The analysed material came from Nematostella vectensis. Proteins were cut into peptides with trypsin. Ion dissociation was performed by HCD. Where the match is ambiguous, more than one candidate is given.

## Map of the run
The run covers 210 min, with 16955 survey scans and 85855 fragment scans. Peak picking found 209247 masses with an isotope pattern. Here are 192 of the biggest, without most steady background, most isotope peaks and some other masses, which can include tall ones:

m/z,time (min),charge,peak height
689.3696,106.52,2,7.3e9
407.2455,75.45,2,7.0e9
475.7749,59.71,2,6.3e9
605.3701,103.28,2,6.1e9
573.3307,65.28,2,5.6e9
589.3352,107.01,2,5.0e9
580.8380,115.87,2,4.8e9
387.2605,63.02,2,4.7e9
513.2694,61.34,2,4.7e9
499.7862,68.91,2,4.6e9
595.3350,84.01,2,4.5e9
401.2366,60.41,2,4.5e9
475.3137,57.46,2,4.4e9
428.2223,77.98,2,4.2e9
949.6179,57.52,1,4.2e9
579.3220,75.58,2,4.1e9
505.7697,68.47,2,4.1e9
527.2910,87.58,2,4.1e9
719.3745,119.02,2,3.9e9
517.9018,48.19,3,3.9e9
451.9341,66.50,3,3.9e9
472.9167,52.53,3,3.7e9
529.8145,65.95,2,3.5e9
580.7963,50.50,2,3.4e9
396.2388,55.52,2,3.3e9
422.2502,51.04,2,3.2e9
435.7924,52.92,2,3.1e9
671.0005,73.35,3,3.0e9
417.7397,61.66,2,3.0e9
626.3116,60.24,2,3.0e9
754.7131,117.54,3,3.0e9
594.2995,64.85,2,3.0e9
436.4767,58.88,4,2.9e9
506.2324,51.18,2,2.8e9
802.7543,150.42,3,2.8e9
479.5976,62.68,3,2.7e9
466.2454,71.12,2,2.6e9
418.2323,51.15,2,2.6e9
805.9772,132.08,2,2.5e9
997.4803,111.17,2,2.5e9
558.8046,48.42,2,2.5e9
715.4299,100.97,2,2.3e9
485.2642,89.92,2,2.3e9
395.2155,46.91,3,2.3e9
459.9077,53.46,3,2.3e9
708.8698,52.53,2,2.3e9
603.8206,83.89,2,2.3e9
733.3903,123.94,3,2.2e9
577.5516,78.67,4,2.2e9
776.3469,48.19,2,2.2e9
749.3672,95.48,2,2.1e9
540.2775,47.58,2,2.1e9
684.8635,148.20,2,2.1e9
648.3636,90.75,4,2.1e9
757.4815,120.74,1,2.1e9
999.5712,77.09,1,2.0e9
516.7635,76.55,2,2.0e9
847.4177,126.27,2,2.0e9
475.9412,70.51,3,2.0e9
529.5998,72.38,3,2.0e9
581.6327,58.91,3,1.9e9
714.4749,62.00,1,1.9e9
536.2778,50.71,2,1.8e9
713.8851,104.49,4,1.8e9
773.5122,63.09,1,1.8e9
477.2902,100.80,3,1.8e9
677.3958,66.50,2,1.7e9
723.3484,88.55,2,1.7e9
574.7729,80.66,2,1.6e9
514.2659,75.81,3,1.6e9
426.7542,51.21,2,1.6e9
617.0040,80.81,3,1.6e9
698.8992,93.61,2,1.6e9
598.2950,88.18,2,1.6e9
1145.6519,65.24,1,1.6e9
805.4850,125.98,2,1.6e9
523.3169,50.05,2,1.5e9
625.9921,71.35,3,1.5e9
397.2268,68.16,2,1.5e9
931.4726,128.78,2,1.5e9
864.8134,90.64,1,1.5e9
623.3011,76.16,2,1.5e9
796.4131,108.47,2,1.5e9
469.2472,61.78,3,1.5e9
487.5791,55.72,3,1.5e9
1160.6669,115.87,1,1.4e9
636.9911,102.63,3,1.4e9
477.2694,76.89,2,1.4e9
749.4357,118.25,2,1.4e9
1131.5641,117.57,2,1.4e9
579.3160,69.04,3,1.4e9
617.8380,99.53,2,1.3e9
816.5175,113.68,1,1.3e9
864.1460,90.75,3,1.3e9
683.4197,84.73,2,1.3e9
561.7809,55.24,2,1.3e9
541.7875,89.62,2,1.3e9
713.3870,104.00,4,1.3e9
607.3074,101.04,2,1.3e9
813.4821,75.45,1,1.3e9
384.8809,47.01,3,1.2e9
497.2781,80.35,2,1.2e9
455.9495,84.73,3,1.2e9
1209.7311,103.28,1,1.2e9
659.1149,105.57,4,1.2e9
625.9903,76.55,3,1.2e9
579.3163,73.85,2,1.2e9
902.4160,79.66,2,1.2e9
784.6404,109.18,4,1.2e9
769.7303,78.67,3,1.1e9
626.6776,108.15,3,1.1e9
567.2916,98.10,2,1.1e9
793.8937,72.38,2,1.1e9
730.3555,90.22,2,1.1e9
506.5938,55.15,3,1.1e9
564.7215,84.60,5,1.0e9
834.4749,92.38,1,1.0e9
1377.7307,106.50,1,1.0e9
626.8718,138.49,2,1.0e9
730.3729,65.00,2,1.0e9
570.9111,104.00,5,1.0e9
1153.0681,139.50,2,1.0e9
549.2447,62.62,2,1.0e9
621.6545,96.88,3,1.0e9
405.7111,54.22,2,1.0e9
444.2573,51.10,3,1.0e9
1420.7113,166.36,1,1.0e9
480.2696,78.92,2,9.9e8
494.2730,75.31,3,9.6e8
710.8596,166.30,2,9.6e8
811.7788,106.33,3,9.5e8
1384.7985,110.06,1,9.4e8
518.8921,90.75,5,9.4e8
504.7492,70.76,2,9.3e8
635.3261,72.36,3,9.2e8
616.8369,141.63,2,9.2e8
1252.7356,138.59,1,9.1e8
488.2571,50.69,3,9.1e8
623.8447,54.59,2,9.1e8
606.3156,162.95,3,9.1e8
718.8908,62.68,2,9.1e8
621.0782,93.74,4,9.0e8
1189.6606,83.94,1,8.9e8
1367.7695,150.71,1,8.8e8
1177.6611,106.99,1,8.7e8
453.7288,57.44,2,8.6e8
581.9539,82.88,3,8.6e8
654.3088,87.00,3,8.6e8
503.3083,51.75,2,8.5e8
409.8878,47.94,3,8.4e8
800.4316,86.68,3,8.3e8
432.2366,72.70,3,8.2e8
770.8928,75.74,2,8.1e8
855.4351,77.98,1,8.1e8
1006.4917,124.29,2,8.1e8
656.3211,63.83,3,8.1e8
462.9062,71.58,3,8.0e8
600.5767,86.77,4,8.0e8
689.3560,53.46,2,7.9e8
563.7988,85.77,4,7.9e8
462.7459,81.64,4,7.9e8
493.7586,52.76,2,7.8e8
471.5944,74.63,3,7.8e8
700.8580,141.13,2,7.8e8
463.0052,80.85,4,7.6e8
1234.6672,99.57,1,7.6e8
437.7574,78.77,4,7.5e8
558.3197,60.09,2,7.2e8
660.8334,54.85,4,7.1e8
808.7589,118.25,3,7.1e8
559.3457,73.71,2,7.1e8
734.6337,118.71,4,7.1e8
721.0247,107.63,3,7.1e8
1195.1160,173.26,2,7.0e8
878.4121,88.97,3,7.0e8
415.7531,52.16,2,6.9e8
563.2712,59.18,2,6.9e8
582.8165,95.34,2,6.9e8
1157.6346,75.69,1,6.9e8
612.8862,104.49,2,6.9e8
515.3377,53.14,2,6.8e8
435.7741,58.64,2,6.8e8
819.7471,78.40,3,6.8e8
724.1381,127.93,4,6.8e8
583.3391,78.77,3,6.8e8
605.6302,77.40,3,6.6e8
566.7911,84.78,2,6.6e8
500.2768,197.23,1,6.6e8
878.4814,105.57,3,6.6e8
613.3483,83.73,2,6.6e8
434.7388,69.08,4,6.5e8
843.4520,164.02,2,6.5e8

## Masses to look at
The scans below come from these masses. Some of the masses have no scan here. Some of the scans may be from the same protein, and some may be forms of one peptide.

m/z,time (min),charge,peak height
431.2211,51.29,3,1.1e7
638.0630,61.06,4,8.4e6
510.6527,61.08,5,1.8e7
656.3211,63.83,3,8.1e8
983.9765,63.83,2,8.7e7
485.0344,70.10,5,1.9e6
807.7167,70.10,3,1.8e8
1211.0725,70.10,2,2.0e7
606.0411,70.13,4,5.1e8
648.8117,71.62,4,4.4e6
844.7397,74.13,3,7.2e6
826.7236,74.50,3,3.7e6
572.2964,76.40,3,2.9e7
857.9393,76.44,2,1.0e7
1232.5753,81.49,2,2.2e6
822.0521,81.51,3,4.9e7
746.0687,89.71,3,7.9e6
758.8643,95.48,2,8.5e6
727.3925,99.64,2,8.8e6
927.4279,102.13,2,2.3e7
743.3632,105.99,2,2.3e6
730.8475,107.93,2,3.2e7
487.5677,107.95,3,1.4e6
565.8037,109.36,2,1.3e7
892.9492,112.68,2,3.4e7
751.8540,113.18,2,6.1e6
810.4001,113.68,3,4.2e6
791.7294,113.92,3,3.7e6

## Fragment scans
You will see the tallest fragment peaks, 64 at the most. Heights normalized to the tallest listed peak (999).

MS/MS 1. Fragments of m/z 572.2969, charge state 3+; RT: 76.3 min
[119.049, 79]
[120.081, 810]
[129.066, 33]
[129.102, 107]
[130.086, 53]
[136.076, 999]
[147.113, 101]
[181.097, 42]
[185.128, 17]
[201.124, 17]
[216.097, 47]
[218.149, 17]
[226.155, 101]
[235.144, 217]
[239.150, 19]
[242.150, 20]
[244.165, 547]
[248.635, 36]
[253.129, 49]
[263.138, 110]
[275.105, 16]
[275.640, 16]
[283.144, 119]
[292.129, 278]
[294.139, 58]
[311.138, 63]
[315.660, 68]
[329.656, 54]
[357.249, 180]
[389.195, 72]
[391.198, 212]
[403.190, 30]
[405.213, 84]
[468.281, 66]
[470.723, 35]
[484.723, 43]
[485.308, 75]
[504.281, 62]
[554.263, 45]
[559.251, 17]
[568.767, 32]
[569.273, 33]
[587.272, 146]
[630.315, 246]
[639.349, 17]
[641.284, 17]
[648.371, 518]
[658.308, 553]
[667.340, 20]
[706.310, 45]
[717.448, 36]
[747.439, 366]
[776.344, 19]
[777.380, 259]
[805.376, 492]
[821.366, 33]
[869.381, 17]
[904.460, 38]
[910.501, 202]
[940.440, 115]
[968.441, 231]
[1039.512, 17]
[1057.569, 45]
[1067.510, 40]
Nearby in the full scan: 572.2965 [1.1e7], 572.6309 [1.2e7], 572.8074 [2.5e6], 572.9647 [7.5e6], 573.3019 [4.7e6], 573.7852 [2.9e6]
Fragment matches: 147.113 (y1 +K), 244.165 (y2 +P), 357.249 (y3 +L), 485.308 (y4 +Q), 648.371 (y5 +Y), 747.439 (y6 +V), 910.501 (y7 +Y), 1057.569 (y8 +F), 587.272 (b5), 294.139 (b5(2+)), 658.308 (b6 +A), 329.656 (b6(2+)), 805.376 (b7 +F), 403.190 (b7(2+)), 968.441 (b8 +Y), 484.723 (b8(2+)), 1067.510 (b9 +V), 129.102 (y1-H2O), 130.086 (y1-NH3), 226.155 (y2-H2O), 468.281 (y4-NH3), 239.150 (b2-NH3), 120.081 (b2-NH3(2+)), 641.284 (b6-NH3), 630.315 (a6), 777.380 (a7), 940.440 (a8), 1039.512 (a9), 129.066 (int. GA), 235.144 (int. YV-CO), 242.150 (int. QL), 263.138 (int. YV), 283.144 (int. FY-CO), 292.129 (int. YQ), 311.138 (int. FY), 391.198 (int. VYQ), 405.213 (int. YQL), 504.281 (int. VYQL), 554.263 (int. YVYQ), 136.076 (Imm-Y)
Candidate: VRNC[Carbamidomethyl]GAFYVYQLPK
Probability: 99%
Other contenders: -

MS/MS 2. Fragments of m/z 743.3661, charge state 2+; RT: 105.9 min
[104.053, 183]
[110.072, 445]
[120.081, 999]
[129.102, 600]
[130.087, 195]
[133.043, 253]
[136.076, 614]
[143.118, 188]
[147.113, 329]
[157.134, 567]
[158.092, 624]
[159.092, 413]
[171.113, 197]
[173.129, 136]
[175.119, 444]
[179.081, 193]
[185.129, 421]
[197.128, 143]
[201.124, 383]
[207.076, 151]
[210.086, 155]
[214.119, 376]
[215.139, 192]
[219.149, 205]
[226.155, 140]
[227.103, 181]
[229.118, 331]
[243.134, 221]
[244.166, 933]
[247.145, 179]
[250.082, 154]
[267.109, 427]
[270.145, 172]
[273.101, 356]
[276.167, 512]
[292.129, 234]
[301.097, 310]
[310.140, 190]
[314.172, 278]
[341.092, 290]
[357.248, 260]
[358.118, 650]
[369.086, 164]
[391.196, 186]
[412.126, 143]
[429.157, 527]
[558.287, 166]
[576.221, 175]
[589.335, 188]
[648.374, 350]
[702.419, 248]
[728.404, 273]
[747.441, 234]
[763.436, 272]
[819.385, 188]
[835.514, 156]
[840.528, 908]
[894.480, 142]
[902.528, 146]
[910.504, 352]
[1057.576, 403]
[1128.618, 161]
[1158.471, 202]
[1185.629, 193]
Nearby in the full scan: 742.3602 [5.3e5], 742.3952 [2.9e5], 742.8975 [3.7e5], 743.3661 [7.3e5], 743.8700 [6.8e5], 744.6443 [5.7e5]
Relative to scan 1, the neutral mass is about 229.15 Da lighter. The peaks in common include that scan's y1, y2, y3, y5, y6, y7 and y8. Moved by the same mass: that scan's b5 to 358.118 (b3 here), b6 to 429.157 (b4 here), b7 to 576.221 (b5 here).
Fragment matches: 147.113 (y1 +K), 244.166 (y2 +P), 357.248 (y3 +L), 648.374 (y5 +YQ), 747.441 (y6 +V), 910.504 (y7 +Y), 1057.576 (y8 +F), 1128.618 (y9 +A), 1185.629 (y10 +G), 301.097 (b2 +[Delta:H(2)C(2)]-NC[Carbamidomethyl]), 358.118 (b3 +G), 429.157 (b4 +A), 576.221 (b5 +F), 129.102 (y1-H2O), 130.087 (y1-NH3), 226.155 (y2-H2O), 341.092 (b3-NH3), 412.126 (b4-NH3), 273.101 (a2), 391.196 (int. VYQ), 120.081 (Imm-F), 133.043 (Imm-C(cam)), 136.076 (Imm-Y)
Candidate: [Delta:H(2)C(2)]-NC[Carbamidomethyl]GAFYVYQLPK
Probability: 90%
Other contenders: -

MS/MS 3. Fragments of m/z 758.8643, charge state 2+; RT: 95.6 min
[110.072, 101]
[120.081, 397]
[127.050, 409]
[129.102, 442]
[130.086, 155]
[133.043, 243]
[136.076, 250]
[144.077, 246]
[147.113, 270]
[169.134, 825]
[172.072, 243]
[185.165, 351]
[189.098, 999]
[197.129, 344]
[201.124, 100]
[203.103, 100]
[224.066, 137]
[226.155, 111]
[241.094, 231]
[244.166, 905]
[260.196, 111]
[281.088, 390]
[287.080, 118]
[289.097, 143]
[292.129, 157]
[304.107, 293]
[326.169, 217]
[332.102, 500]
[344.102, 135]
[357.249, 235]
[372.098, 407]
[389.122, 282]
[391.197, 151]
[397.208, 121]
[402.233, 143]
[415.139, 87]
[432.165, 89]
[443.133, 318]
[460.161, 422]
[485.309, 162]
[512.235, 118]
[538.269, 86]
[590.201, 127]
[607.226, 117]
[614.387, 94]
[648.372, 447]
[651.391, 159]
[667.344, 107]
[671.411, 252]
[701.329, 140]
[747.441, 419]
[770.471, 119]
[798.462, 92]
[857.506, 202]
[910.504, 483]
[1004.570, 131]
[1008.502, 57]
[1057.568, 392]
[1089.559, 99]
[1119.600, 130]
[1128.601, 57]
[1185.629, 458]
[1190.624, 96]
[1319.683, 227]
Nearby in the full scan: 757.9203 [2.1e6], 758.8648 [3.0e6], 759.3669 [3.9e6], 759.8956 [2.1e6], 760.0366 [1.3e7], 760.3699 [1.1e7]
Compared with scan 2, this peptide measures about 31.00 Da heavier. The peaks in common include scan 2's y2, y3, y5, y6, y7, y8, y9 and y10. Moved by the same mass: scan 2's b2 to 332.102, b3 to 389.122, b4 to 460.161, b5 to 607.226.
Fragment matches: 147.113 (y1 +K), 244.166 (y2 +P), 357.249 (y3 +L), 485.309 (y4 +Q), 648.372 (y5 +Y), 747.441 (y6 +V), 910.504 (y7 +Y), 1057.568 (y8 +F), 1128.601 (y9 +A), 1185.629 (y10 +G), 172.072 (b1 +[Carbamidomethyl]-N), 332.102 (b2 +C[Carbamidomethyl]), 389.122 (b3 +G), 460.161 (b4 +A), 607.226 (b5 +F), 129.102 (y1-H2O), 130.086 (y1-NH3), 226.155 (y2-H2O), 372.098 (b3-NH3), 443.133 (b4-NH3), 590.201 (b5-NH3), 144.077 (a1), 304.107 (a2), 432.165 (a4), 289.097 (int. C[Carbamidomethyl]GA), 292.129 (int. YQ), 391.197 (int. VYQ), 120.081 (Imm-F), 133.043 (Imm-C(cam)), 136.076 (Imm-Y)
Candidate: [Carbamidomethyl]-NC[Carbamidomethyl]GAFYVYQLPK
Probability: 85%
Other contenders: -

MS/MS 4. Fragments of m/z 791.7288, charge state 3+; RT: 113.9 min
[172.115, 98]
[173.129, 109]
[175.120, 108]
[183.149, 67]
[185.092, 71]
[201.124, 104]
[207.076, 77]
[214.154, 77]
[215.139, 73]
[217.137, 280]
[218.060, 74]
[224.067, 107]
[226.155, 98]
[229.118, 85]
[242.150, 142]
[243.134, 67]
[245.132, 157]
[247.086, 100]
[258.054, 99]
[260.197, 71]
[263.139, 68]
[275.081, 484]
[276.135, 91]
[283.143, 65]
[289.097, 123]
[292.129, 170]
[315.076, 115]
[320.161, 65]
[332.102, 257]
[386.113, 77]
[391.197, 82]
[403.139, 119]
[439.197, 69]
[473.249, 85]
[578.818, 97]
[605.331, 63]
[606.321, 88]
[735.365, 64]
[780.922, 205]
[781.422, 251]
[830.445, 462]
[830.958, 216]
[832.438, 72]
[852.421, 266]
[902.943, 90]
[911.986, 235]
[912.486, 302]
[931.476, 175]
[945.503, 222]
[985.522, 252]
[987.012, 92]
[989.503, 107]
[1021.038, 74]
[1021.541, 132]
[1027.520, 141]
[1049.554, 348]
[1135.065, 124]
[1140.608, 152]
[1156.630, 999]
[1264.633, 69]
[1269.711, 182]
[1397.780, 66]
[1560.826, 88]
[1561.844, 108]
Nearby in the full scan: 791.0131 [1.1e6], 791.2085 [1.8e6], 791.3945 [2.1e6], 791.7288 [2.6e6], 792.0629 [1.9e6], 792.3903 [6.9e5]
Fragment matches: 175.120 (y1 +R), 931.476 (y7), 1156.630 (y9 +PK), 578.818 (y9(2+)), 1269.711 (y10 +L), 1397.780 (y11 +Q), 1560.826 (y12 +Y), 780.922 (y12(2+)), 911.986 (y14(2+) +YV), 985.522 (y15(2+) +F), 1021.038 (y16(2+) +A), 1049.554 (y17(2+) +G), 275.081 (b2 +NC[Carbamidomethyl]), 332.102 (b3 +G), 403.139 (b4 +A), 258.054 (b2-NH3), 315.076 (b3-NH3), 386.113 (b4-NH3), 247.086 (a2), 214.154 (int. QL-CO), 218.060 (int. C[Carbamidomethyl]G), 226.155 (int. PK), 242.150 (int. QL), 263.139 (int. YV), 276.135 (int. GAF), 289.097 (int. C[Carbamidomethyl]GA), 292.129 (int. YQ), 391.197 (int. VYQ), 439.197 (int. GAFY), 781.422 (y12(2+) M+1), 912.486 (y14(2+) M+1), 1021.541 (y16(2+) M+1)
Candidate: NC[Carbamidomethyl]GAFYVYQLPKTPVC[Carbamidomethyl]WLR with an M+1 precursor
Probability: 99%
Other contenders: -

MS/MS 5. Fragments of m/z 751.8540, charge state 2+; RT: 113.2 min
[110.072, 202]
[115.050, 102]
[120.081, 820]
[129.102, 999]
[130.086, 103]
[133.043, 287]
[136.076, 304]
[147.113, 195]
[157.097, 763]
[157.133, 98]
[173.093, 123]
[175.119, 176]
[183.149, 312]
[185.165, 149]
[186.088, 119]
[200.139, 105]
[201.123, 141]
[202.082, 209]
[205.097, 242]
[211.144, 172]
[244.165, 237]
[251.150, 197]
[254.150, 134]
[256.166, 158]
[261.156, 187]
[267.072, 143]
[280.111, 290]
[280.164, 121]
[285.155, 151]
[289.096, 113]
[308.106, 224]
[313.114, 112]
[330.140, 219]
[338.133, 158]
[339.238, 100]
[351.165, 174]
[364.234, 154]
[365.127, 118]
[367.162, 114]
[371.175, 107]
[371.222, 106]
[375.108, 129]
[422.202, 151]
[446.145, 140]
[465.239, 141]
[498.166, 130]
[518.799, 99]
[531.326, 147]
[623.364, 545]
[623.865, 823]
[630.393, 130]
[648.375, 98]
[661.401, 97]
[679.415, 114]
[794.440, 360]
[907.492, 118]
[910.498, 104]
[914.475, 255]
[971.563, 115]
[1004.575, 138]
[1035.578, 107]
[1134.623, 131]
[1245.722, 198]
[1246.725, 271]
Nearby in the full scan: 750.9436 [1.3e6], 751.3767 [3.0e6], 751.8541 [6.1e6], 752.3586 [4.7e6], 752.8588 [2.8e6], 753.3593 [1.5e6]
Relative to scan 3, this peptide measures about 14.02 Da lighter. Shared peaks include scan 3's y1, y2, y5 and y7. Moved by the same mass: scan 3's b3 to 375.108, b4 to 446.145.
Fragment matches: 147.113 (y1 +K), 244.165 (y2 +P), 648.375 (y5 +YQL), 910.498 (y7 +YV), 375.108 (b3 +[Carbamyl]-NC[Carbamidomethyl]G), 446.145 (b4 +A), 129.102 (y1-H2O), 130.086 (y1-NH3), 339.238 (y3-H2O), 120.081 (Imm-F), 133.043 (Imm-C(cam)), 136.076 (Imm-Y)
Candidate: [Carbamyl]-NC[Carbamidomethyl]GAFYVYQLPK
Probability: 70%
Other contenders: -

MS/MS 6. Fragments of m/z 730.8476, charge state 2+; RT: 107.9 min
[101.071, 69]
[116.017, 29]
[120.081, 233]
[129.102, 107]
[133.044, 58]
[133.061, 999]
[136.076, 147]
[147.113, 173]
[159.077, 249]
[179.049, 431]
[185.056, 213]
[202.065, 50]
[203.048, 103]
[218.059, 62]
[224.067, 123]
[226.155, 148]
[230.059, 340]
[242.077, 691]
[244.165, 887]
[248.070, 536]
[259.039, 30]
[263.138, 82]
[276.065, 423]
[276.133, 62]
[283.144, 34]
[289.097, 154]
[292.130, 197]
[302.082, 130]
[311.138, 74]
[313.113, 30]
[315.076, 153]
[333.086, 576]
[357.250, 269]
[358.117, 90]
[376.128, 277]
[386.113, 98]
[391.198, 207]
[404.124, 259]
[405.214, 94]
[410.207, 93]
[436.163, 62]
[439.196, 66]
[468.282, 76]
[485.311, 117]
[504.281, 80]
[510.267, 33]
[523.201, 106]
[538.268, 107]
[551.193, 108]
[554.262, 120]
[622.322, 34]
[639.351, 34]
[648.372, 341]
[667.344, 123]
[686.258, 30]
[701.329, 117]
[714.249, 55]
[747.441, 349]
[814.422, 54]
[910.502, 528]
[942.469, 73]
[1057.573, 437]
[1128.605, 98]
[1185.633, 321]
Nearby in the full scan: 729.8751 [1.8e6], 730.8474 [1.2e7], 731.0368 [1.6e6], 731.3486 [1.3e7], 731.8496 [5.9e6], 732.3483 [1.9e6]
Compared with scan 3, this peptide measures about 56.03 Da lighter. Recurring here: scan 3's y3, y4, y5, y6, y7, y8, y9 and y10. Moved by the same mass: scan 3's b2 to 276.065, b3 to 333.086, b4 to 404.124, b5 to 551.193.
Fragment matches: 147.113 (y1 +K), 244.165 (y2 +P), 357.250 (y3 +L), 485.311 (y4 +Q), 648.372 (y5 +Y), 747.441 (y6 +V), 910.502 (y7 +Y), 1057.573 (y8 +F), 1128.605 (y9 +A), 1185.633 (y10 +G), 276.065 (b2 +N[Deamidated]C[Carbamidomethyl]), 333.086 (b3 +G), 404.124 (b4 +A), 551.193 (b5 +F), 714.249 (b6 +Y), 129.102 (y1-H2O), 226.155 (y2-H2O), 468.282 (y4-NH3), 259.039 (b2-NH3), 315.076 (b3-H2O), 386.113 (b4-H2O), 248.070 (a2), 376.128 (a4), 523.201 (a5), 686.258 (a6), 218.059 (int. C[Carbamidomethyl]G), 263.138 (int. YV), 276.133 (int. GAF), 283.144 (int. FY-CO), 289.097 (int. C[Carbamidomethyl]GA), 292.130 (int. YQ), 311.138 (int. FY), 391.198 (int. VYQ), 405.214 (int. YQL), 410.207 (int. FYV), 436.163 (int. C[Carbamidomethyl]GAF), 439.196 (int. GAFY), 504.281 (int. VYQL), 554.262 (int. YVYQ), 101.071 (Imm-Q), 120.081 (Imm-F), 133.044 (Imm-C(cam)), 136.076 (Imm-Y)
Candidate: N[Deamidated]C[Carbamidomethyl]GAFYVYQLPK
Probability: 99%
Other contenders: -

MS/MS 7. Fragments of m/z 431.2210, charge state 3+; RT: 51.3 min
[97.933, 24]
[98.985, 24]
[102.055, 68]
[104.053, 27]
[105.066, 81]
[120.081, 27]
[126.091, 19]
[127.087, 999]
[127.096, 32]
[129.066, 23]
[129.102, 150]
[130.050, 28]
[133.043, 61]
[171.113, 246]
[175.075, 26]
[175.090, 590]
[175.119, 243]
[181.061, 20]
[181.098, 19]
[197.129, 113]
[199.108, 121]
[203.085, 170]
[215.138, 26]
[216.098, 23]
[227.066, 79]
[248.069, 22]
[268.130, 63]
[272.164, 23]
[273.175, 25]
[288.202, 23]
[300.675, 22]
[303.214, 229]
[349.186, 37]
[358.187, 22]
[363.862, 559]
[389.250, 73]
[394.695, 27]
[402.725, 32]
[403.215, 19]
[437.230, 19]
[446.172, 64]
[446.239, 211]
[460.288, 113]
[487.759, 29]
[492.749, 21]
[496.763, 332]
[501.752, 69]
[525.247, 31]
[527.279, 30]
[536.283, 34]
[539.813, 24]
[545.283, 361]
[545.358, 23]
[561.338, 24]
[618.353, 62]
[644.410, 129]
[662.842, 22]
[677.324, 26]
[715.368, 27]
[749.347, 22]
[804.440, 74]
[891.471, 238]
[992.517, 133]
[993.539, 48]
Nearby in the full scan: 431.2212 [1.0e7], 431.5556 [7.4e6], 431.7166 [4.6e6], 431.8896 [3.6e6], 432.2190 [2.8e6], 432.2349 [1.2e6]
Fragment matches: 175.119 (y1 +R), 303.214 (y2 +K), 273.175 (y4(2+) +LE), 644.410 (y5 +V), 804.440 (y6 +C[Carbamidomethyl]), 402.725 (y6(2+)), 891.471 (y7 +S), 446.239 (y7(2+)), 992.517 (y8 +T), 496.763 (y8(2+)), 545.283 (y9(2+) +P), 363.862 (y9(3+)), 203.085 (b2 +AM), 437.230 (y7-H2O(2+)), 487.759 (y8-H2O(2+)), 536.283 (y9-H2O(2+)), 175.090 (a2), 171.113 (int. PT-CO), 181.098 (int. PT-H2O), 199.108 (int. PT), 248.069 (int. SC[Carbamidomethyl]), 446.172 (int. PTSC[Carbamidomethyl]), 102.055 (Imm-E), 104.053 (Imm-M), 133.043 (Imm-C(cam))
Candidate: AMPTSC[Carbamidomethyl]VLEKR
Probability: 99%
Other contenders: -

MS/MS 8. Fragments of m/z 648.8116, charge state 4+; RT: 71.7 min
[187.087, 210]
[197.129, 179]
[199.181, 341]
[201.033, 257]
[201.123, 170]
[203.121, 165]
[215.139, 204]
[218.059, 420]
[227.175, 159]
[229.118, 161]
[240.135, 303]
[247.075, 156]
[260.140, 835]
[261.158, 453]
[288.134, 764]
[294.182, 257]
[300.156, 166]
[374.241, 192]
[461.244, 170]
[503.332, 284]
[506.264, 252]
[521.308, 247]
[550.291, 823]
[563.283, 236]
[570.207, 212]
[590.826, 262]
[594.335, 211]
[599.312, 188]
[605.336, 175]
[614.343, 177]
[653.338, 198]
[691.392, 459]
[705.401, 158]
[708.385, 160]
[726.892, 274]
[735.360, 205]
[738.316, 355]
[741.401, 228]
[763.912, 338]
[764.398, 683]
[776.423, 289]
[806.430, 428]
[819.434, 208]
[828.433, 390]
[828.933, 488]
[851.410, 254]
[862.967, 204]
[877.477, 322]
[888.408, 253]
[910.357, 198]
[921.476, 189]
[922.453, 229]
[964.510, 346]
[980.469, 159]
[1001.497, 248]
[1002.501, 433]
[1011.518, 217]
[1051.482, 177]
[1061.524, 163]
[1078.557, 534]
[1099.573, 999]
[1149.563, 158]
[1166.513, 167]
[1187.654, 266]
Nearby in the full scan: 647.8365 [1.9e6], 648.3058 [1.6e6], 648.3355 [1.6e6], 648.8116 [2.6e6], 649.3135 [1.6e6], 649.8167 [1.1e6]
Fragment matches: none
Candidate: no confident match

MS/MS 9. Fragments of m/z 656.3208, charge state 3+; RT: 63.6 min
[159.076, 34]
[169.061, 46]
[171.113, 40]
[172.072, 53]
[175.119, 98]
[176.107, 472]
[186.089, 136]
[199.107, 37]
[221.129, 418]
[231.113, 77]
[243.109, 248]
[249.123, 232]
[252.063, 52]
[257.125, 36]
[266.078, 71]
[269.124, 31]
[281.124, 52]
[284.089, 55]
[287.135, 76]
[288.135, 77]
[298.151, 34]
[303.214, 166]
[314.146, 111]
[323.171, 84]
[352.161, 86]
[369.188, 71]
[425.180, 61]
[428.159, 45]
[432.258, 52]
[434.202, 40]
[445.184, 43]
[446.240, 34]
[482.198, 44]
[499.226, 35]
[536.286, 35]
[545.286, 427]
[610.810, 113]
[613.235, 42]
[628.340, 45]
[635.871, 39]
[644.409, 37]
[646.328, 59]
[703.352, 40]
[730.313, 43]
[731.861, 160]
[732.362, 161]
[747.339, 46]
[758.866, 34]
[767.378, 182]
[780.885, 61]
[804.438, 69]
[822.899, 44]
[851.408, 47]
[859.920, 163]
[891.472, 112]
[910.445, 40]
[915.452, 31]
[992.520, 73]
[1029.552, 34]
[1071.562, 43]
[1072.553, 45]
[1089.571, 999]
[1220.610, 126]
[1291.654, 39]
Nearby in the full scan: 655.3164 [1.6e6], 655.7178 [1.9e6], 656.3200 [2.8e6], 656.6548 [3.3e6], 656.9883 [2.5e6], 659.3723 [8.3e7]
Compared with scan 7, this peptide measures about 675.30 Da heavier. The peaks in common include that scan's y1, y2, y5, y6, y7, y7(2+), y8 and y9(2+). Shifted by that mass, divided by the ion's charge: scan 7's y4(2+) to 610.810 (y10(2+) here).
Fragment matches: 175.119 (y1 +R), 303.214 (y2 +K), 432.258 (y3 +E), 644.409 (y5 +VL), 804.438 (y6 +C[Carbamidomethyl]), 891.472 (y7 +S), 446.240 (y7(2+)), 992.520 (y8 +T), 1089.571 (y9 +P), 545.286 (y9(2+)), 1220.610 (y10 +M), 610.810 (y10(2+)), 1291.654 (y11 +A), 646.328 (y11(2+)), 703.352 (y12(2+) +N), 731.861 (y13(2+) +G), 767.378 (y14(2+) +A), 859.920 (y16(2+) +GQ), 910.445 (y17(2+) +T), 249.123 (b2 +FT), 434.202 (b4 +GQ), 747.339 (b8), 1071.562 (y9-H2O), 1072.553 (y9-NH3), 536.286 (y9-H2O(2+)), 758.866 (y14-NH3(2+)), 822.899 (y15-NH3(2+)), 851.408 (y16-NH3(2+)), 231.113 (b2-H2O), 288.135 (b3-H2O), 730.313 (b8-NH3), 221.129 (a2), 159.076 (int. TG), 171.113 (int. PT-CO), 172.072 (int. GN), 186.089 (int. GQ), 199.107 (int. PT), 243.109 (int. AGN), 257.125 (int. GQA), 269.124 (int. TGQ-H2O), 287.135 (int. TGQ), 314.146 (int. GQAG), 732.362 (y13(2+) M+1)
Candidate: FTGQAGNAMPTSC[Carbamidomethyl]VLEKR
Probability: 99%
Other contenders: -

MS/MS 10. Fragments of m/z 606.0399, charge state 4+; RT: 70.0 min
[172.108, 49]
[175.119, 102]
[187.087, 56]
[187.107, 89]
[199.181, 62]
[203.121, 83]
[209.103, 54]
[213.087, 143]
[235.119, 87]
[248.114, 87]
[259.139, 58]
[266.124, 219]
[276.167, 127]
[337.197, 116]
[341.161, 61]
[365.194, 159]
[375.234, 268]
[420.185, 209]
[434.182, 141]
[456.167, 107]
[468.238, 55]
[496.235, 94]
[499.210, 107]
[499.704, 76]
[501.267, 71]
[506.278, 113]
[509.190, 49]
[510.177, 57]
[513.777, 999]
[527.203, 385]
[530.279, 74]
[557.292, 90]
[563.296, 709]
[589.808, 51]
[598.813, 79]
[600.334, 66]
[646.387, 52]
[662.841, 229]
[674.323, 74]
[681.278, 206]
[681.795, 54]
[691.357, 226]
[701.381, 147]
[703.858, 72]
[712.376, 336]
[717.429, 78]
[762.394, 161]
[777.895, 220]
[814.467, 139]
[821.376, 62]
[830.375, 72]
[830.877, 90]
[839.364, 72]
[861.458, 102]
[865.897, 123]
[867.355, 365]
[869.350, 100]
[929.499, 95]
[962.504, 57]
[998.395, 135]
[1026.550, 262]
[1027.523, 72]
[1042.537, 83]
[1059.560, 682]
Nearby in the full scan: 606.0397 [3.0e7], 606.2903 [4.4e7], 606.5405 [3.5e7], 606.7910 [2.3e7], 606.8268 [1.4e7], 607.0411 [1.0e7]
Fragment matches: 175.119 (y1 +R), 276.167 (y2 +T), 375.234 (y3 +V), 506.278 (y4 +M), 563.296 (y5 +G), 691.357 (y6 +Q), 762.394 (y7 +A), 861.458 (y8 +V), 962.504 (y9 +T), 1059.560 (y10 +P), 530.279 (y10(2+)), 598.813 (y11(2+) +H), 662.841 (y13(2+) +GA), 712.376 (y14(2+) +V), 777.895 (y15(2+) +M), 456.167 (b4), 527.203 (b5 +A), 681.278 (b7 +PG), 867.355 (b8 +W), 434.182 (b8(2+)), 998.395 (b9 +M), 499.704 (b9(2+)), 681.795 (b13(2+)), 830.375 (b16(2+) +PTV), 865.897 (b17(2+) +A), 259.139 (y2-NH3), 674.323 (y6-NH3), 1042.537 (y10-NH3), 589.808 (y11-H2O(2+)), 703.858 (y14-NH3(2+)), 509.190 (b5-H2O), 821.376 (b16-H2O(2+)), 499.210 (a5), 839.364 (a8), 209.103 (int. HA), 235.119 (int. HP), 266.124 (int. GAH), 341.161 (int. PGW), 365.194 (int. VGAH), 830.877 (b16(2+) M+1)
Candidate: C[Carbamidomethyl]GTHAPGWMVGAHPTVAQGMVTR
Probability: 99%
Other contenders: -

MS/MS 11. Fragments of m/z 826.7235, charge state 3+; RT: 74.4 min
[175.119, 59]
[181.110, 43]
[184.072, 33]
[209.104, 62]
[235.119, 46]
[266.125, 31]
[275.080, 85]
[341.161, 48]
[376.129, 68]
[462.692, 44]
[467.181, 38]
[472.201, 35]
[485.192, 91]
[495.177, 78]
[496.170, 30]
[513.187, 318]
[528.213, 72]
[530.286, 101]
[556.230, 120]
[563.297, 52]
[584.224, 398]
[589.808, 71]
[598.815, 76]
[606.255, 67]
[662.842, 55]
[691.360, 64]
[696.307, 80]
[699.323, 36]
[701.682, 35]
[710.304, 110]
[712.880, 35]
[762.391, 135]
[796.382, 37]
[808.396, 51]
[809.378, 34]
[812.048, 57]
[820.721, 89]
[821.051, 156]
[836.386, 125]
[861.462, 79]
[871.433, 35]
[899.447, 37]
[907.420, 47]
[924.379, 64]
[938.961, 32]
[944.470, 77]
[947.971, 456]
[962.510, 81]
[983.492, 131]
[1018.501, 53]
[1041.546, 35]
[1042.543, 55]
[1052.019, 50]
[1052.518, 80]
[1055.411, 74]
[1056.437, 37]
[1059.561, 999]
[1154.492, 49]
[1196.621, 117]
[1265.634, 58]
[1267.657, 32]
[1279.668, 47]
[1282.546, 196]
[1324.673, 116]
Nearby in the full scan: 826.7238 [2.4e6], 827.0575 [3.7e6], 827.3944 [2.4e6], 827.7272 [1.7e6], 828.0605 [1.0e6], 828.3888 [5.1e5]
Against scan 10, the neutral mass is about 57.02 Da heavier. Recurring here: scan 10's y6, y7, y8, y9, y10, y10(2+), y11(2+) and y13(2+). Moved by the same mass, divided by the ion's charge: that scan's b4 to 513.187, b5 to 584.224, b8 to 924.379, b8(2+) to 462.692, b9 to 1055.411.
Fragment matches: 175.119 (y1 +R), 563.297 (y5), 691.360 (y6 +Q), 762.391 (y7 +A), 861.462 (y8 +V), 962.510 (y9 +T), 1059.561 (y10 +P), 530.286 (y10(2+)), 1196.621 (y11 +H), 598.815 (y11(2+)), 1267.657 (y12 +A), 1324.673 (y13 +G), 662.842 (y13(2+)), 899.447 (y17(2+)), 947.971 (y18(2+) +P), 983.492 (y19(2+) +A), 1052.019 (y20(2+) +H), 701.682 (y20(3+)), 275.080 (b2 +[Carbamidomethyl]-C[Carbamidomethyl]G), 376.129 (b3 +T), 513.187 (b4 +H), 584.224 (b5 +A), 924.379 (b8 +PGW), 462.692 (b8(2+)), 1055.411 (b9 +M), 528.213 (b9(2+)), 1154.492 (b10 +V), 606.255 (b11(2+) +G), 1282.546 (b12 +A), 710.304 (b13(2+) +H), 1041.546 (y10-H2O), 1042.543 (y10-NH3), 589.808 (y11-H2O(2+)), 938.961 (y18-H2O(2+)), 495.177 (b4-H2O), 485.192 (a4), 556.230 (a5), 820.721 (precursor-H2O(3+)), 821.051 (precursor-NH3(3+)), 181.110 (int. HA-CO), 209.104 (int. HA), 235.119 (int. HP), 266.125 (int. GAH), 341.161 (int. PGW), 472.201 (int. PGWM), 1052.518 (y20(2+) M+1)
Candidate: [Carbamidomethyl]-C[Carbamidomethyl]GTHAPGWMVGAHPTVAQGMVTR
Probability: 65%
Other contenders: -

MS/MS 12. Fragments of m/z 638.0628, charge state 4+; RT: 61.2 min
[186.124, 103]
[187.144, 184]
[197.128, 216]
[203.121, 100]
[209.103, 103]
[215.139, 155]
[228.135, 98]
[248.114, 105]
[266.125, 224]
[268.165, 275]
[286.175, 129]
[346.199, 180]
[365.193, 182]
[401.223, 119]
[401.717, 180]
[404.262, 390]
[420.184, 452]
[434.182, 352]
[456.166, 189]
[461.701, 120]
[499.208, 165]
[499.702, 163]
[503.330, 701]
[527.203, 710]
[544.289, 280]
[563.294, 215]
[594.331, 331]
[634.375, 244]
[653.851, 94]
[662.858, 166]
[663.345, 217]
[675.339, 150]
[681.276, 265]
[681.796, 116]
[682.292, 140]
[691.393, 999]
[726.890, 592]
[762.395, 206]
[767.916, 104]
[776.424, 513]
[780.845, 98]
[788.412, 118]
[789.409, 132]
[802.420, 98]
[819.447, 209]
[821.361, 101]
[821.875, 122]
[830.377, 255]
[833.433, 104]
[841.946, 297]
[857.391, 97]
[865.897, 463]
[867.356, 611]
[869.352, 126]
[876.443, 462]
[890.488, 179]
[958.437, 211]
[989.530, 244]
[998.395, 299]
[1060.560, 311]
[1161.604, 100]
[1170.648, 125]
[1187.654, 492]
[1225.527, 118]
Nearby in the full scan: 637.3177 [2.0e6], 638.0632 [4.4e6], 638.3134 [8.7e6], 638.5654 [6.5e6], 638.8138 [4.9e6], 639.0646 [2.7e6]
Against scan 10, the neutral mass is about 128.09 Da heavier. Shared peaks include that scan's b7, b8, b8(2+), b9, b9(2+), b13(2+), b16(2+) and b17(2+). Moved by the same mass: that scan's y2 to 404.262 (y3 here), y3 to 503.330 (y4 here), y4 to 634.375 (y5 here), y5 to 691.393 (y6 here), y6 to 819.447 (y7 here).
Fragment matches: 404.262 (y3 +TRK), 503.330 (y4 +V), 634.375 (y5 +M), 691.393 (y6 +G), 346.199 (y6(2+)), 819.447 (y7 +Q), 890.488 (y8 +A), 1187.654 (y11 +PTV), 594.331 (y11(2+)), 662.858 (y12(2+) +H), 726.890 (y14(2+) +GA), 776.424 (y15(2+) +V), 841.946 (y16(2+) +M), 456.166 (b4), 527.203 (b5 +A), 681.276 (b7 +PG), 867.356 (b8 +W), 434.182 (b8(2+)), 998.395 (b9 +M), 499.702 (b9(2+)), 1225.527 (b12 +VGA), 681.796 (b13(2+) +H), 780.845 (b15(2+) +PT), 830.377 (b16(2+) +V), 865.897 (b17(2+) +A), 958.437 (b19(2+) +QG), 802.420 (y7-NH3), 401.223 (y7-H2O(2+)), 401.717 (y7-NH3(2+)), 653.851 (y12-H2O(2+)), 767.916 (y15-NH3(2+)), 833.433 (y16-NH3(2+)), 499.208 (a5), 209.103 (int. HA), 228.135 (int. VGA), 266.125 (int. GAH), 365.193 (int. VGAH), 682.292 (b13(2+) M+1)
Candidate: C[Carbamidomethyl]GTHAPGWMVGAHPTVAQGMVTRK
Probability: 99%
Other contenders: -
Further peaks fit a co-eluting peptide: ITAINVNDSVTK (2+, m/z 637.85): 215.139 (b2), 286.175 (b3), 762.395 (y7), 876.443 (y8), 989.530 (y9), 1060.560 (y10), 1161.604 (y11)

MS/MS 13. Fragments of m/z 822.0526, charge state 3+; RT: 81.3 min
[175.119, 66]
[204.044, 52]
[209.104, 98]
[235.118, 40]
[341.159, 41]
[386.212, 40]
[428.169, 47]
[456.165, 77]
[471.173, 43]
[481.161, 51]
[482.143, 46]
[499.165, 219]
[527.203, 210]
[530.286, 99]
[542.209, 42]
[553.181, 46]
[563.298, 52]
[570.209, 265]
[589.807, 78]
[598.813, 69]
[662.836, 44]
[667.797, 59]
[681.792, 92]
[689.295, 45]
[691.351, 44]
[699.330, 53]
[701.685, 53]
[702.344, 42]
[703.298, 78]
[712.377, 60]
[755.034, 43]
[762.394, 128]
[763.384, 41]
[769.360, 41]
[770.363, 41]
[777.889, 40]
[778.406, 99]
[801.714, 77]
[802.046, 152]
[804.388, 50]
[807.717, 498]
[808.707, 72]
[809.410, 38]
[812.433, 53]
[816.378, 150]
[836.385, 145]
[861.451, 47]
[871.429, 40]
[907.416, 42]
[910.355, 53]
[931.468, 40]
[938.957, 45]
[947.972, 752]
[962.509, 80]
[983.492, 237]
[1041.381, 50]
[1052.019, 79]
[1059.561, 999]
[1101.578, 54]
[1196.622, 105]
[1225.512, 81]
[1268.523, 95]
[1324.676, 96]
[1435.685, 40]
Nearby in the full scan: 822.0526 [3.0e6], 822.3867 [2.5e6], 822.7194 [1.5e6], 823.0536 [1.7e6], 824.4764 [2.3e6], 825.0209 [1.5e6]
Compared with scan 10, this peptide measures about 43.01 Da heavier. The peaks in common include scan 10's y8, y9, y10, y10(2+), y11(2+), y13(2+), y14(2+) and y15(2+). Shifted by that mass, divided by the ion's charge: scan 10's b4 to 499.165, b5 to 570.209, b8 to 910.355, b13(2+) to 703.298.
Fragment matches: 175.119 (y1 +R), 563.298 (y5), 691.351 (y6 +Q), 762.394 (y7 +A), 861.451 (y8 +V), 962.509 (y9 +T), 1059.561 (y10 +P), 530.286 (y10(2+)), 1196.622 (y11 +H), 598.813 (y11(2+)), 1324.676 (y13 +GA), 662.836 (y13(2+)), 712.377 (y14(2+) +V), 777.889 (y15(2+) +M), 947.972 (y18(2+) +PGW), 983.492 (y19(2+) +A), 1052.019 (y20(2+) +H), 701.685 (y20(3+)), 204.044 (b1 +[Carbamyl]-C[Carbamidomethyl]), 499.165 (b4 +GTH), 570.209 (b5 +A), 910.355 (b8 +PGW), 1268.523 (b12), 703.298 (b13(2+) +H), 589.807 (y11-H2O(2+)), 938.957 (y18-H2O(2+)), 481.161 (b4-H2O), 471.173 (a4), 542.209 (a5), 816.378 (precursor-NH3(3+)), 209.104 (int. HA), 235.118 (int. HP), 341.159 (int. PGW)
Candidate: [Carbamyl]-C[Carbamidomethyl]GTHAPGWMVGAHPTVAQGMVTR
Probability: 85%
Other contenders: -

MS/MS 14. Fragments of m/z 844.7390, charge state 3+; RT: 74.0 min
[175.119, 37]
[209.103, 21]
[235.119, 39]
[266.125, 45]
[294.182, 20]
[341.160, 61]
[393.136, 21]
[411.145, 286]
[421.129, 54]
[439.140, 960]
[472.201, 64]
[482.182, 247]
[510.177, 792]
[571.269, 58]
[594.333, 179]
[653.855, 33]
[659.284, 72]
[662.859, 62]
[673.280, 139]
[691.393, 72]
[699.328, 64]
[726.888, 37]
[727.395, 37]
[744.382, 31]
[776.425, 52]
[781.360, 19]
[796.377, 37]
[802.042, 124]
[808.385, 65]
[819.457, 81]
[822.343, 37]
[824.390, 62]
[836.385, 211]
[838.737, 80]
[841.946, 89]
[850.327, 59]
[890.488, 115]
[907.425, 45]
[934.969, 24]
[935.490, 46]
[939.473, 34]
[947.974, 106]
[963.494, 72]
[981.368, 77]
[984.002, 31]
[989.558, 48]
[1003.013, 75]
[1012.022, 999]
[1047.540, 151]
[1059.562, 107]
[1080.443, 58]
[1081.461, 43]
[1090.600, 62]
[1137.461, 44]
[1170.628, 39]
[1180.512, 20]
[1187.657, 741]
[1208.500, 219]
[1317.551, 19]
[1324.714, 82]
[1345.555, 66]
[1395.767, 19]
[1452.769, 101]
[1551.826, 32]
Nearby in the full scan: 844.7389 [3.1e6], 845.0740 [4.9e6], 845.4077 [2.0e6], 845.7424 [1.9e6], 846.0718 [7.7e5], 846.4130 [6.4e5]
Compared with scan 12, this peptide measures about 17.03 Da lighter. The peaks in common include that scan's y7, y8, y11, y11(2+), y12(2+), y14(2+), y15(2+) and y16(2+). Moved by the same mass: that scan's b4 to 439.140, b5 to 510.177, b8 to 850.327, b9 to 981.368, b12 to 1208.500.
Fragment matches: 691.393 (y6), 819.457 (y7 +Q), 890.488 (y8 +A), 989.558 (y9 +V), 1090.600 (y10 +T), 1187.657 (y11 +P), 594.333 (y11(2+)), 1324.714 (y12 +H), 662.859 (y12(2+)), 1395.767 (y13 +A), 1452.769 (y14 +G), 726.888 (y14(2+)), 1551.826 (y15 +V), 776.425 (y15(2+)), 841.946 (y16(2+) +M), 963.494 (y18(2+) +GW), 1012.022 (y19(2+) +P), 1047.540 (y20(2+) +A), 744.382 (y21(3+) +H), 439.140 (b4), 510.177 (b5 +A), 850.327 (b8 +PGW), 981.368 (b9 +M), 1080.443 (b10 +V), 1137.461 (b11 +G), 1208.500 (b12 +A), 1345.555 (b13 +H), 673.280 (b13(2+)), 1170.628 (y11-NH3), 653.855 (y12-H2O(2+)), 1003.013 (y19-H2O(2+)), 421.129 (b4-H2O), 482.182 (b9-H2O(2+)), 411.145 (a4), 838.737 (precursor-H2O(3+)), 209.103 (int. HA), 235.119 (int. HP), 266.125 (int. GAH), 341.160 (int. PGW), 472.201 (int. PGWM), 571.269 (int. PGWMV), 727.395 (y14(2+) M+1)
Candidate: C[Pyro-carbamidomethyl]GTHAPGWMVGAHPTVAQGMVTRK
Probability: 70%
Other contenders: -

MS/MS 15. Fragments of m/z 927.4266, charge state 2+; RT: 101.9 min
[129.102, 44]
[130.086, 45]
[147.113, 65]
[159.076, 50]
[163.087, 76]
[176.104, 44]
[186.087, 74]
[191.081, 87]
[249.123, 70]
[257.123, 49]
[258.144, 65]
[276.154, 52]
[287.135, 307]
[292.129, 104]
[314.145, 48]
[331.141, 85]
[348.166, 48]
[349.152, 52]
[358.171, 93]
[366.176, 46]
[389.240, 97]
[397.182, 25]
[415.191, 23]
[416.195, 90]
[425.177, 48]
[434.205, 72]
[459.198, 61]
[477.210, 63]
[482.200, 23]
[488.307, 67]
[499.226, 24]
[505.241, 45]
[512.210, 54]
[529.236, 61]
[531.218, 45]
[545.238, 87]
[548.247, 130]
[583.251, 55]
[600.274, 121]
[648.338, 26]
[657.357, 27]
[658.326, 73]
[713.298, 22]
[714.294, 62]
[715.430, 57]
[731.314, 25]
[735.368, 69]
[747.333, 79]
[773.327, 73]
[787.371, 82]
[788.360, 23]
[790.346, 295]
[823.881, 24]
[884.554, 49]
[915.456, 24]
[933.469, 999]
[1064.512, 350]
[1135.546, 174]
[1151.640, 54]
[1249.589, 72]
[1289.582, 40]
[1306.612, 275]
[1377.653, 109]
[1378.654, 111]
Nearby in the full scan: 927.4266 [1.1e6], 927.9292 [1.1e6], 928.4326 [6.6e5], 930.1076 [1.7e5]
Fragment matches: 147.113 (y1 +K), 276.154 (y2 +E), 389.240 (y3 +L), 488.307 (y4 +V), 648.338 (y5 +C[Carbamidomethyl]), 735.368 (y6 +S), 933.469 (y8 +PT), 1064.512 (y9 +M), 1135.546 (y10 +A), 1249.589 (y11 +N), 1306.612 (y12 +G), 1377.653 (y13 +A), 191.081 (b1 +[Carbamyl]-F), 292.129 (b2 +T), 349.152 (b3 +G), 477.210 (b4 +Q), 548.247 (b5 +A), 790.346 (b8 +GNA), 129.102 (y1-H2O), 130.086 (y1-NH3), 258.144 (y2-H2O), 915.456 (y8-H2O), 1289.582 (y12-NH3), 823.881 (y16-NH3(2+)), 331.141 (b3-H2O), 459.198 (b4-H2O), 531.218 (b5-NH3), 773.327 (b8-NH3), 163.087 (a1), 159.076 (int. TG), 186.087 (int. GQ), 257.123 (int. GQA), 287.135 (int. TGQ), 314.145 (int. GQAG), 358.171 (int. TGQA), 545.238 (int. PTSC[Carbamidomethyl]V), 658.326 (int. PTSC[Carbamidomethyl]VL), 1378.654 (y13 M+1)
Candidate: [Carbamyl]-FTGQAGNAMPTSC[Carbamidomethyl]VLEK
Probability: 70%
Other contenders: -

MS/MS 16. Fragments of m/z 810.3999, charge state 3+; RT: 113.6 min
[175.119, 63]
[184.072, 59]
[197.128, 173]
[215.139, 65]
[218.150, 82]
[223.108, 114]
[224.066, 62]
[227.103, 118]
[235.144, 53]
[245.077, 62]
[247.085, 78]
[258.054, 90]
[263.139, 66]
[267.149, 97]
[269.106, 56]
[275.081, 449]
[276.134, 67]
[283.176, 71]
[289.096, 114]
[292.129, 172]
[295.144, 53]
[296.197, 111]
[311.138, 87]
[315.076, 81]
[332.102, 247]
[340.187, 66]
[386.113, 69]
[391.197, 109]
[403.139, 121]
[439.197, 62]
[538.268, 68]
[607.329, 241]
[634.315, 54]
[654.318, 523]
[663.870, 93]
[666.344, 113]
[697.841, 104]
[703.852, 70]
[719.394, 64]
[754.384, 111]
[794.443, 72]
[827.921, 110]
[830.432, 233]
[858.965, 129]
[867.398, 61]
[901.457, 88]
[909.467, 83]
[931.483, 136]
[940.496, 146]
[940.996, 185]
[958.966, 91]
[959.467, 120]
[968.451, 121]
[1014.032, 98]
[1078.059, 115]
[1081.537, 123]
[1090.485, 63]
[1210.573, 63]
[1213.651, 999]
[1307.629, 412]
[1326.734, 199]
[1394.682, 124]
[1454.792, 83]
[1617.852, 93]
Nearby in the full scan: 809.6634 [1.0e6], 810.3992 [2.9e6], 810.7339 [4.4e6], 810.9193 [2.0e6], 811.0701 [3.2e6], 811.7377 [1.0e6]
Fragment matches: 175.119 (y1 +R), 634.315 (y4 +C[Carbamidomethyl]WL), 830.432 (y6 +PV), 931.483 (y7 +T), 1213.651 (y9 +PK[Carbamidomethyl]), 607.329 (y9(2+)), 1326.734 (y10 +L), 663.870 (y10(2+)), 1454.792 (y11 +Q), 1617.852 (y12 +Y), 858.965 (y13(2+) +V), 940.496 (y14(2+) +Y), 1014.032 (y15(2+) +F), 1078.059 (y17(2+) +GA), 275.081 (b2 +NC[Carbamidomethyl]), 332.102 (b3 +G), 403.139 (b4 +A), 258.054 (b2-NH3), 315.076 (b3-NH3), 386.113 (b4-NH3), 247.085 (a2), 197.128 (int. PV), 235.144 (int. YV-CO), 263.139 (int. YV), 276.134 (int. GAF), 283.176 (int. PK[Carbamidomethyl]), 289.096 (int. C[Carbamidomethyl]GA), 292.129 (int. YQ), 311.138 (int. FY), 391.197 (int. VYQ), 439.197 (int. GAFY), 940.996 (y14(2+) M+1)
Candidate: NC[Carbamidomethyl]GAFYVYQLPK[Carbamidomethyl]TPVC[Carbamidomethyl]WLR
Probability: 75%
Other contenders: -

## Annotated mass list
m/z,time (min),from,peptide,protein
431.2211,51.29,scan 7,AMPTSC[Carbamidomethyl]VLEKR,UMOD/GP2/OIT3-like D8C domain-containing protein (A7RPI2)
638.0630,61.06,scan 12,C[Carbamidomethyl]GTHAPGWMVGAHPTVAQGMVTRK,UMOD/GP2/OIT3-like D8C domain-containing protein (A7RPI2)
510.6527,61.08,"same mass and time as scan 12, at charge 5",C[Carbamidomethyl]GTHAPGWMVGAHPTVAQGMVTRK,UMOD/GP2/OIT3-like D8C domain-containing protein (A7RPI2)
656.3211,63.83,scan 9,FTGQAGNAMPTSC[Carbamidomethyl]VLEKR,UMOD/GP2/OIT3-like D8C domain-containing protein (A7RPI2)
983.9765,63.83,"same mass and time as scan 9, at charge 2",FTGQAGNAMPTSC[Carbamidomethyl]VLEKR,UMOD/GP2/OIT3-like D8C domain-containing protein (A7RPI2)
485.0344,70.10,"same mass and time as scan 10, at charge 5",C[Carbamidomethyl]GTHAPGWMVGAHPTVAQGMVTR,UMOD/GP2/OIT3-like D8C domain-containing protein (A7RPI2)
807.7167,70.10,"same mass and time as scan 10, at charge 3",C[Carbamidomethyl]GTHAPGWMVGAHPTVAQGMVTR,UMOD/GP2/OIT3-like D8C domain-containing protein (A7RPI2)
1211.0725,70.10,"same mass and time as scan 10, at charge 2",C[Carbamidomethyl]GTHAPGWMVGAHPTVAQGMVTR,UMOD/GP2/OIT3-like D8C domain-containing protein (A7RPI2)
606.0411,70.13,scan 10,C[Carbamidomethyl]GTHAPGWMVGAHPTVAQGMVTR,UMOD/GP2/OIT3-like D8C domain-containing protein (A7RPI2)
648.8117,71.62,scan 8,no label,-
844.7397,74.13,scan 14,C[Pyro-carbamidomethyl]GTHAPGWMVGAHPTVAQGMVTRK (uncertain),"UMOD/GP2/OIT3-like D8C domain-containing protein (A7RPI2), if the peptide is right"
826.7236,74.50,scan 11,[Carbamidomethyl]-C[Carbamidomethyl]GTHAPGWMVGAHPTVAQGMVTR (uncertain),"UMOD/GP2/OIT3-like D8C domain-containing protein (A7RPI2), if the peptide is right"
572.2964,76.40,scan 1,VRNC[Carbamidomethyl]GAFYVYQLPK,UMOD/GP2/OIT3-like D8C domain-containing protein (A7RPI2)
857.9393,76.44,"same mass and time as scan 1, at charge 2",VRNC[Carbamidomethyl]GAFYVYQLPK,UMOD/GP2/OIT3-like D8C domain-containing protein (A7RPI2)
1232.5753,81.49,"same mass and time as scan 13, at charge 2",[Carbamyl]-C[Carbamidomethyl]GTHAPGWMVGAHPTVAQGMVTR,UMOD/GP2/OIT3-like D8C domain-containing protein (A7RPI2)
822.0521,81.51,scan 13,[Carbamyl]-C[Carbamidomethyl]GTHAPGWMVGAHPTVAQGMVTR,UMOD/GP2/OIT3-like D8C domain-containing protein (A7RPI2)
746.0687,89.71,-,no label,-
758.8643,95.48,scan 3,[Carbamidomethyl]-NC[Carbamidomethyl]GAFYVYQLPK,UMOD/GP2/OIT3-like D8C domain-containing protein (A7RPI2)
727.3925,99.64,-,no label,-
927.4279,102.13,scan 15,[Carbamyl]-FTGQAGNAMPTSC[Carbamidomethyl]VLEK (uncertain),"UMOD/GP2/OIT3-like D8C domain-containing protein (A7RPI2), if the peptide is right"
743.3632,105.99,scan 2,[Delta:H(2)C(2)]-NC[Carbamidomethyl]GAFYVYQLPK,UMOD/GP2/OIT3-like D8C domain-containing protein (A7RPI2)
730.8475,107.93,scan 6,N[Deamidated]C[Carbamidomethyl]GAFYVYQLPK,UMOD/GP2/OIT3-like D8C domain-containing protein (A7RPI2)
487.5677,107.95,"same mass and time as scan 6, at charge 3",N[Deamidated]C[Carbamidomethyl]GAFYVYQLPK,UMOD/GP2/OIT3-like D8C domain-containing protein (A7RPI2)
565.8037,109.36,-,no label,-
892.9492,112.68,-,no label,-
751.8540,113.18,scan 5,[Carbamyl]-NC[Carbamidomethyl]GAFYVYQLPK (uncertain),"UMOD/GP2/OIT3-like D8C domain-containing protein (A7RPI2), if the peptide is right"
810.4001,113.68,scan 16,NC[Carbamidomethyl]GAFYVYQLPK[Carbamidomethyl]TPVC[Carbamidomethyl]WLR (uncertain),"UMOD/GP2/OIT3-like D8C domain-containing protein (A7RPI2), if the peptide is right"
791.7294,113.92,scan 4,NC[Carbamidomethyl]GAFYVYQLPKTPVC[Carbamidomethyl]WLR with an M+1 precursor,UMOD/GP2/OIT3-like D8C domain-containing protein (A7RPI2)

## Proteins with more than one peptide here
- Scans 1, 2, 3, 4, 6, 7, 9, 10, 12 and 13: 7 peptides of UMOD/GP2/OIT3-like D8C domain-containing protein (NEMVEDRAFT_v1g200164, A7RPI2). These scans cover residues 165-206 and 224-244 of its 507 residues. Scans 5, 11, 14, 15 and 16 may belong here too.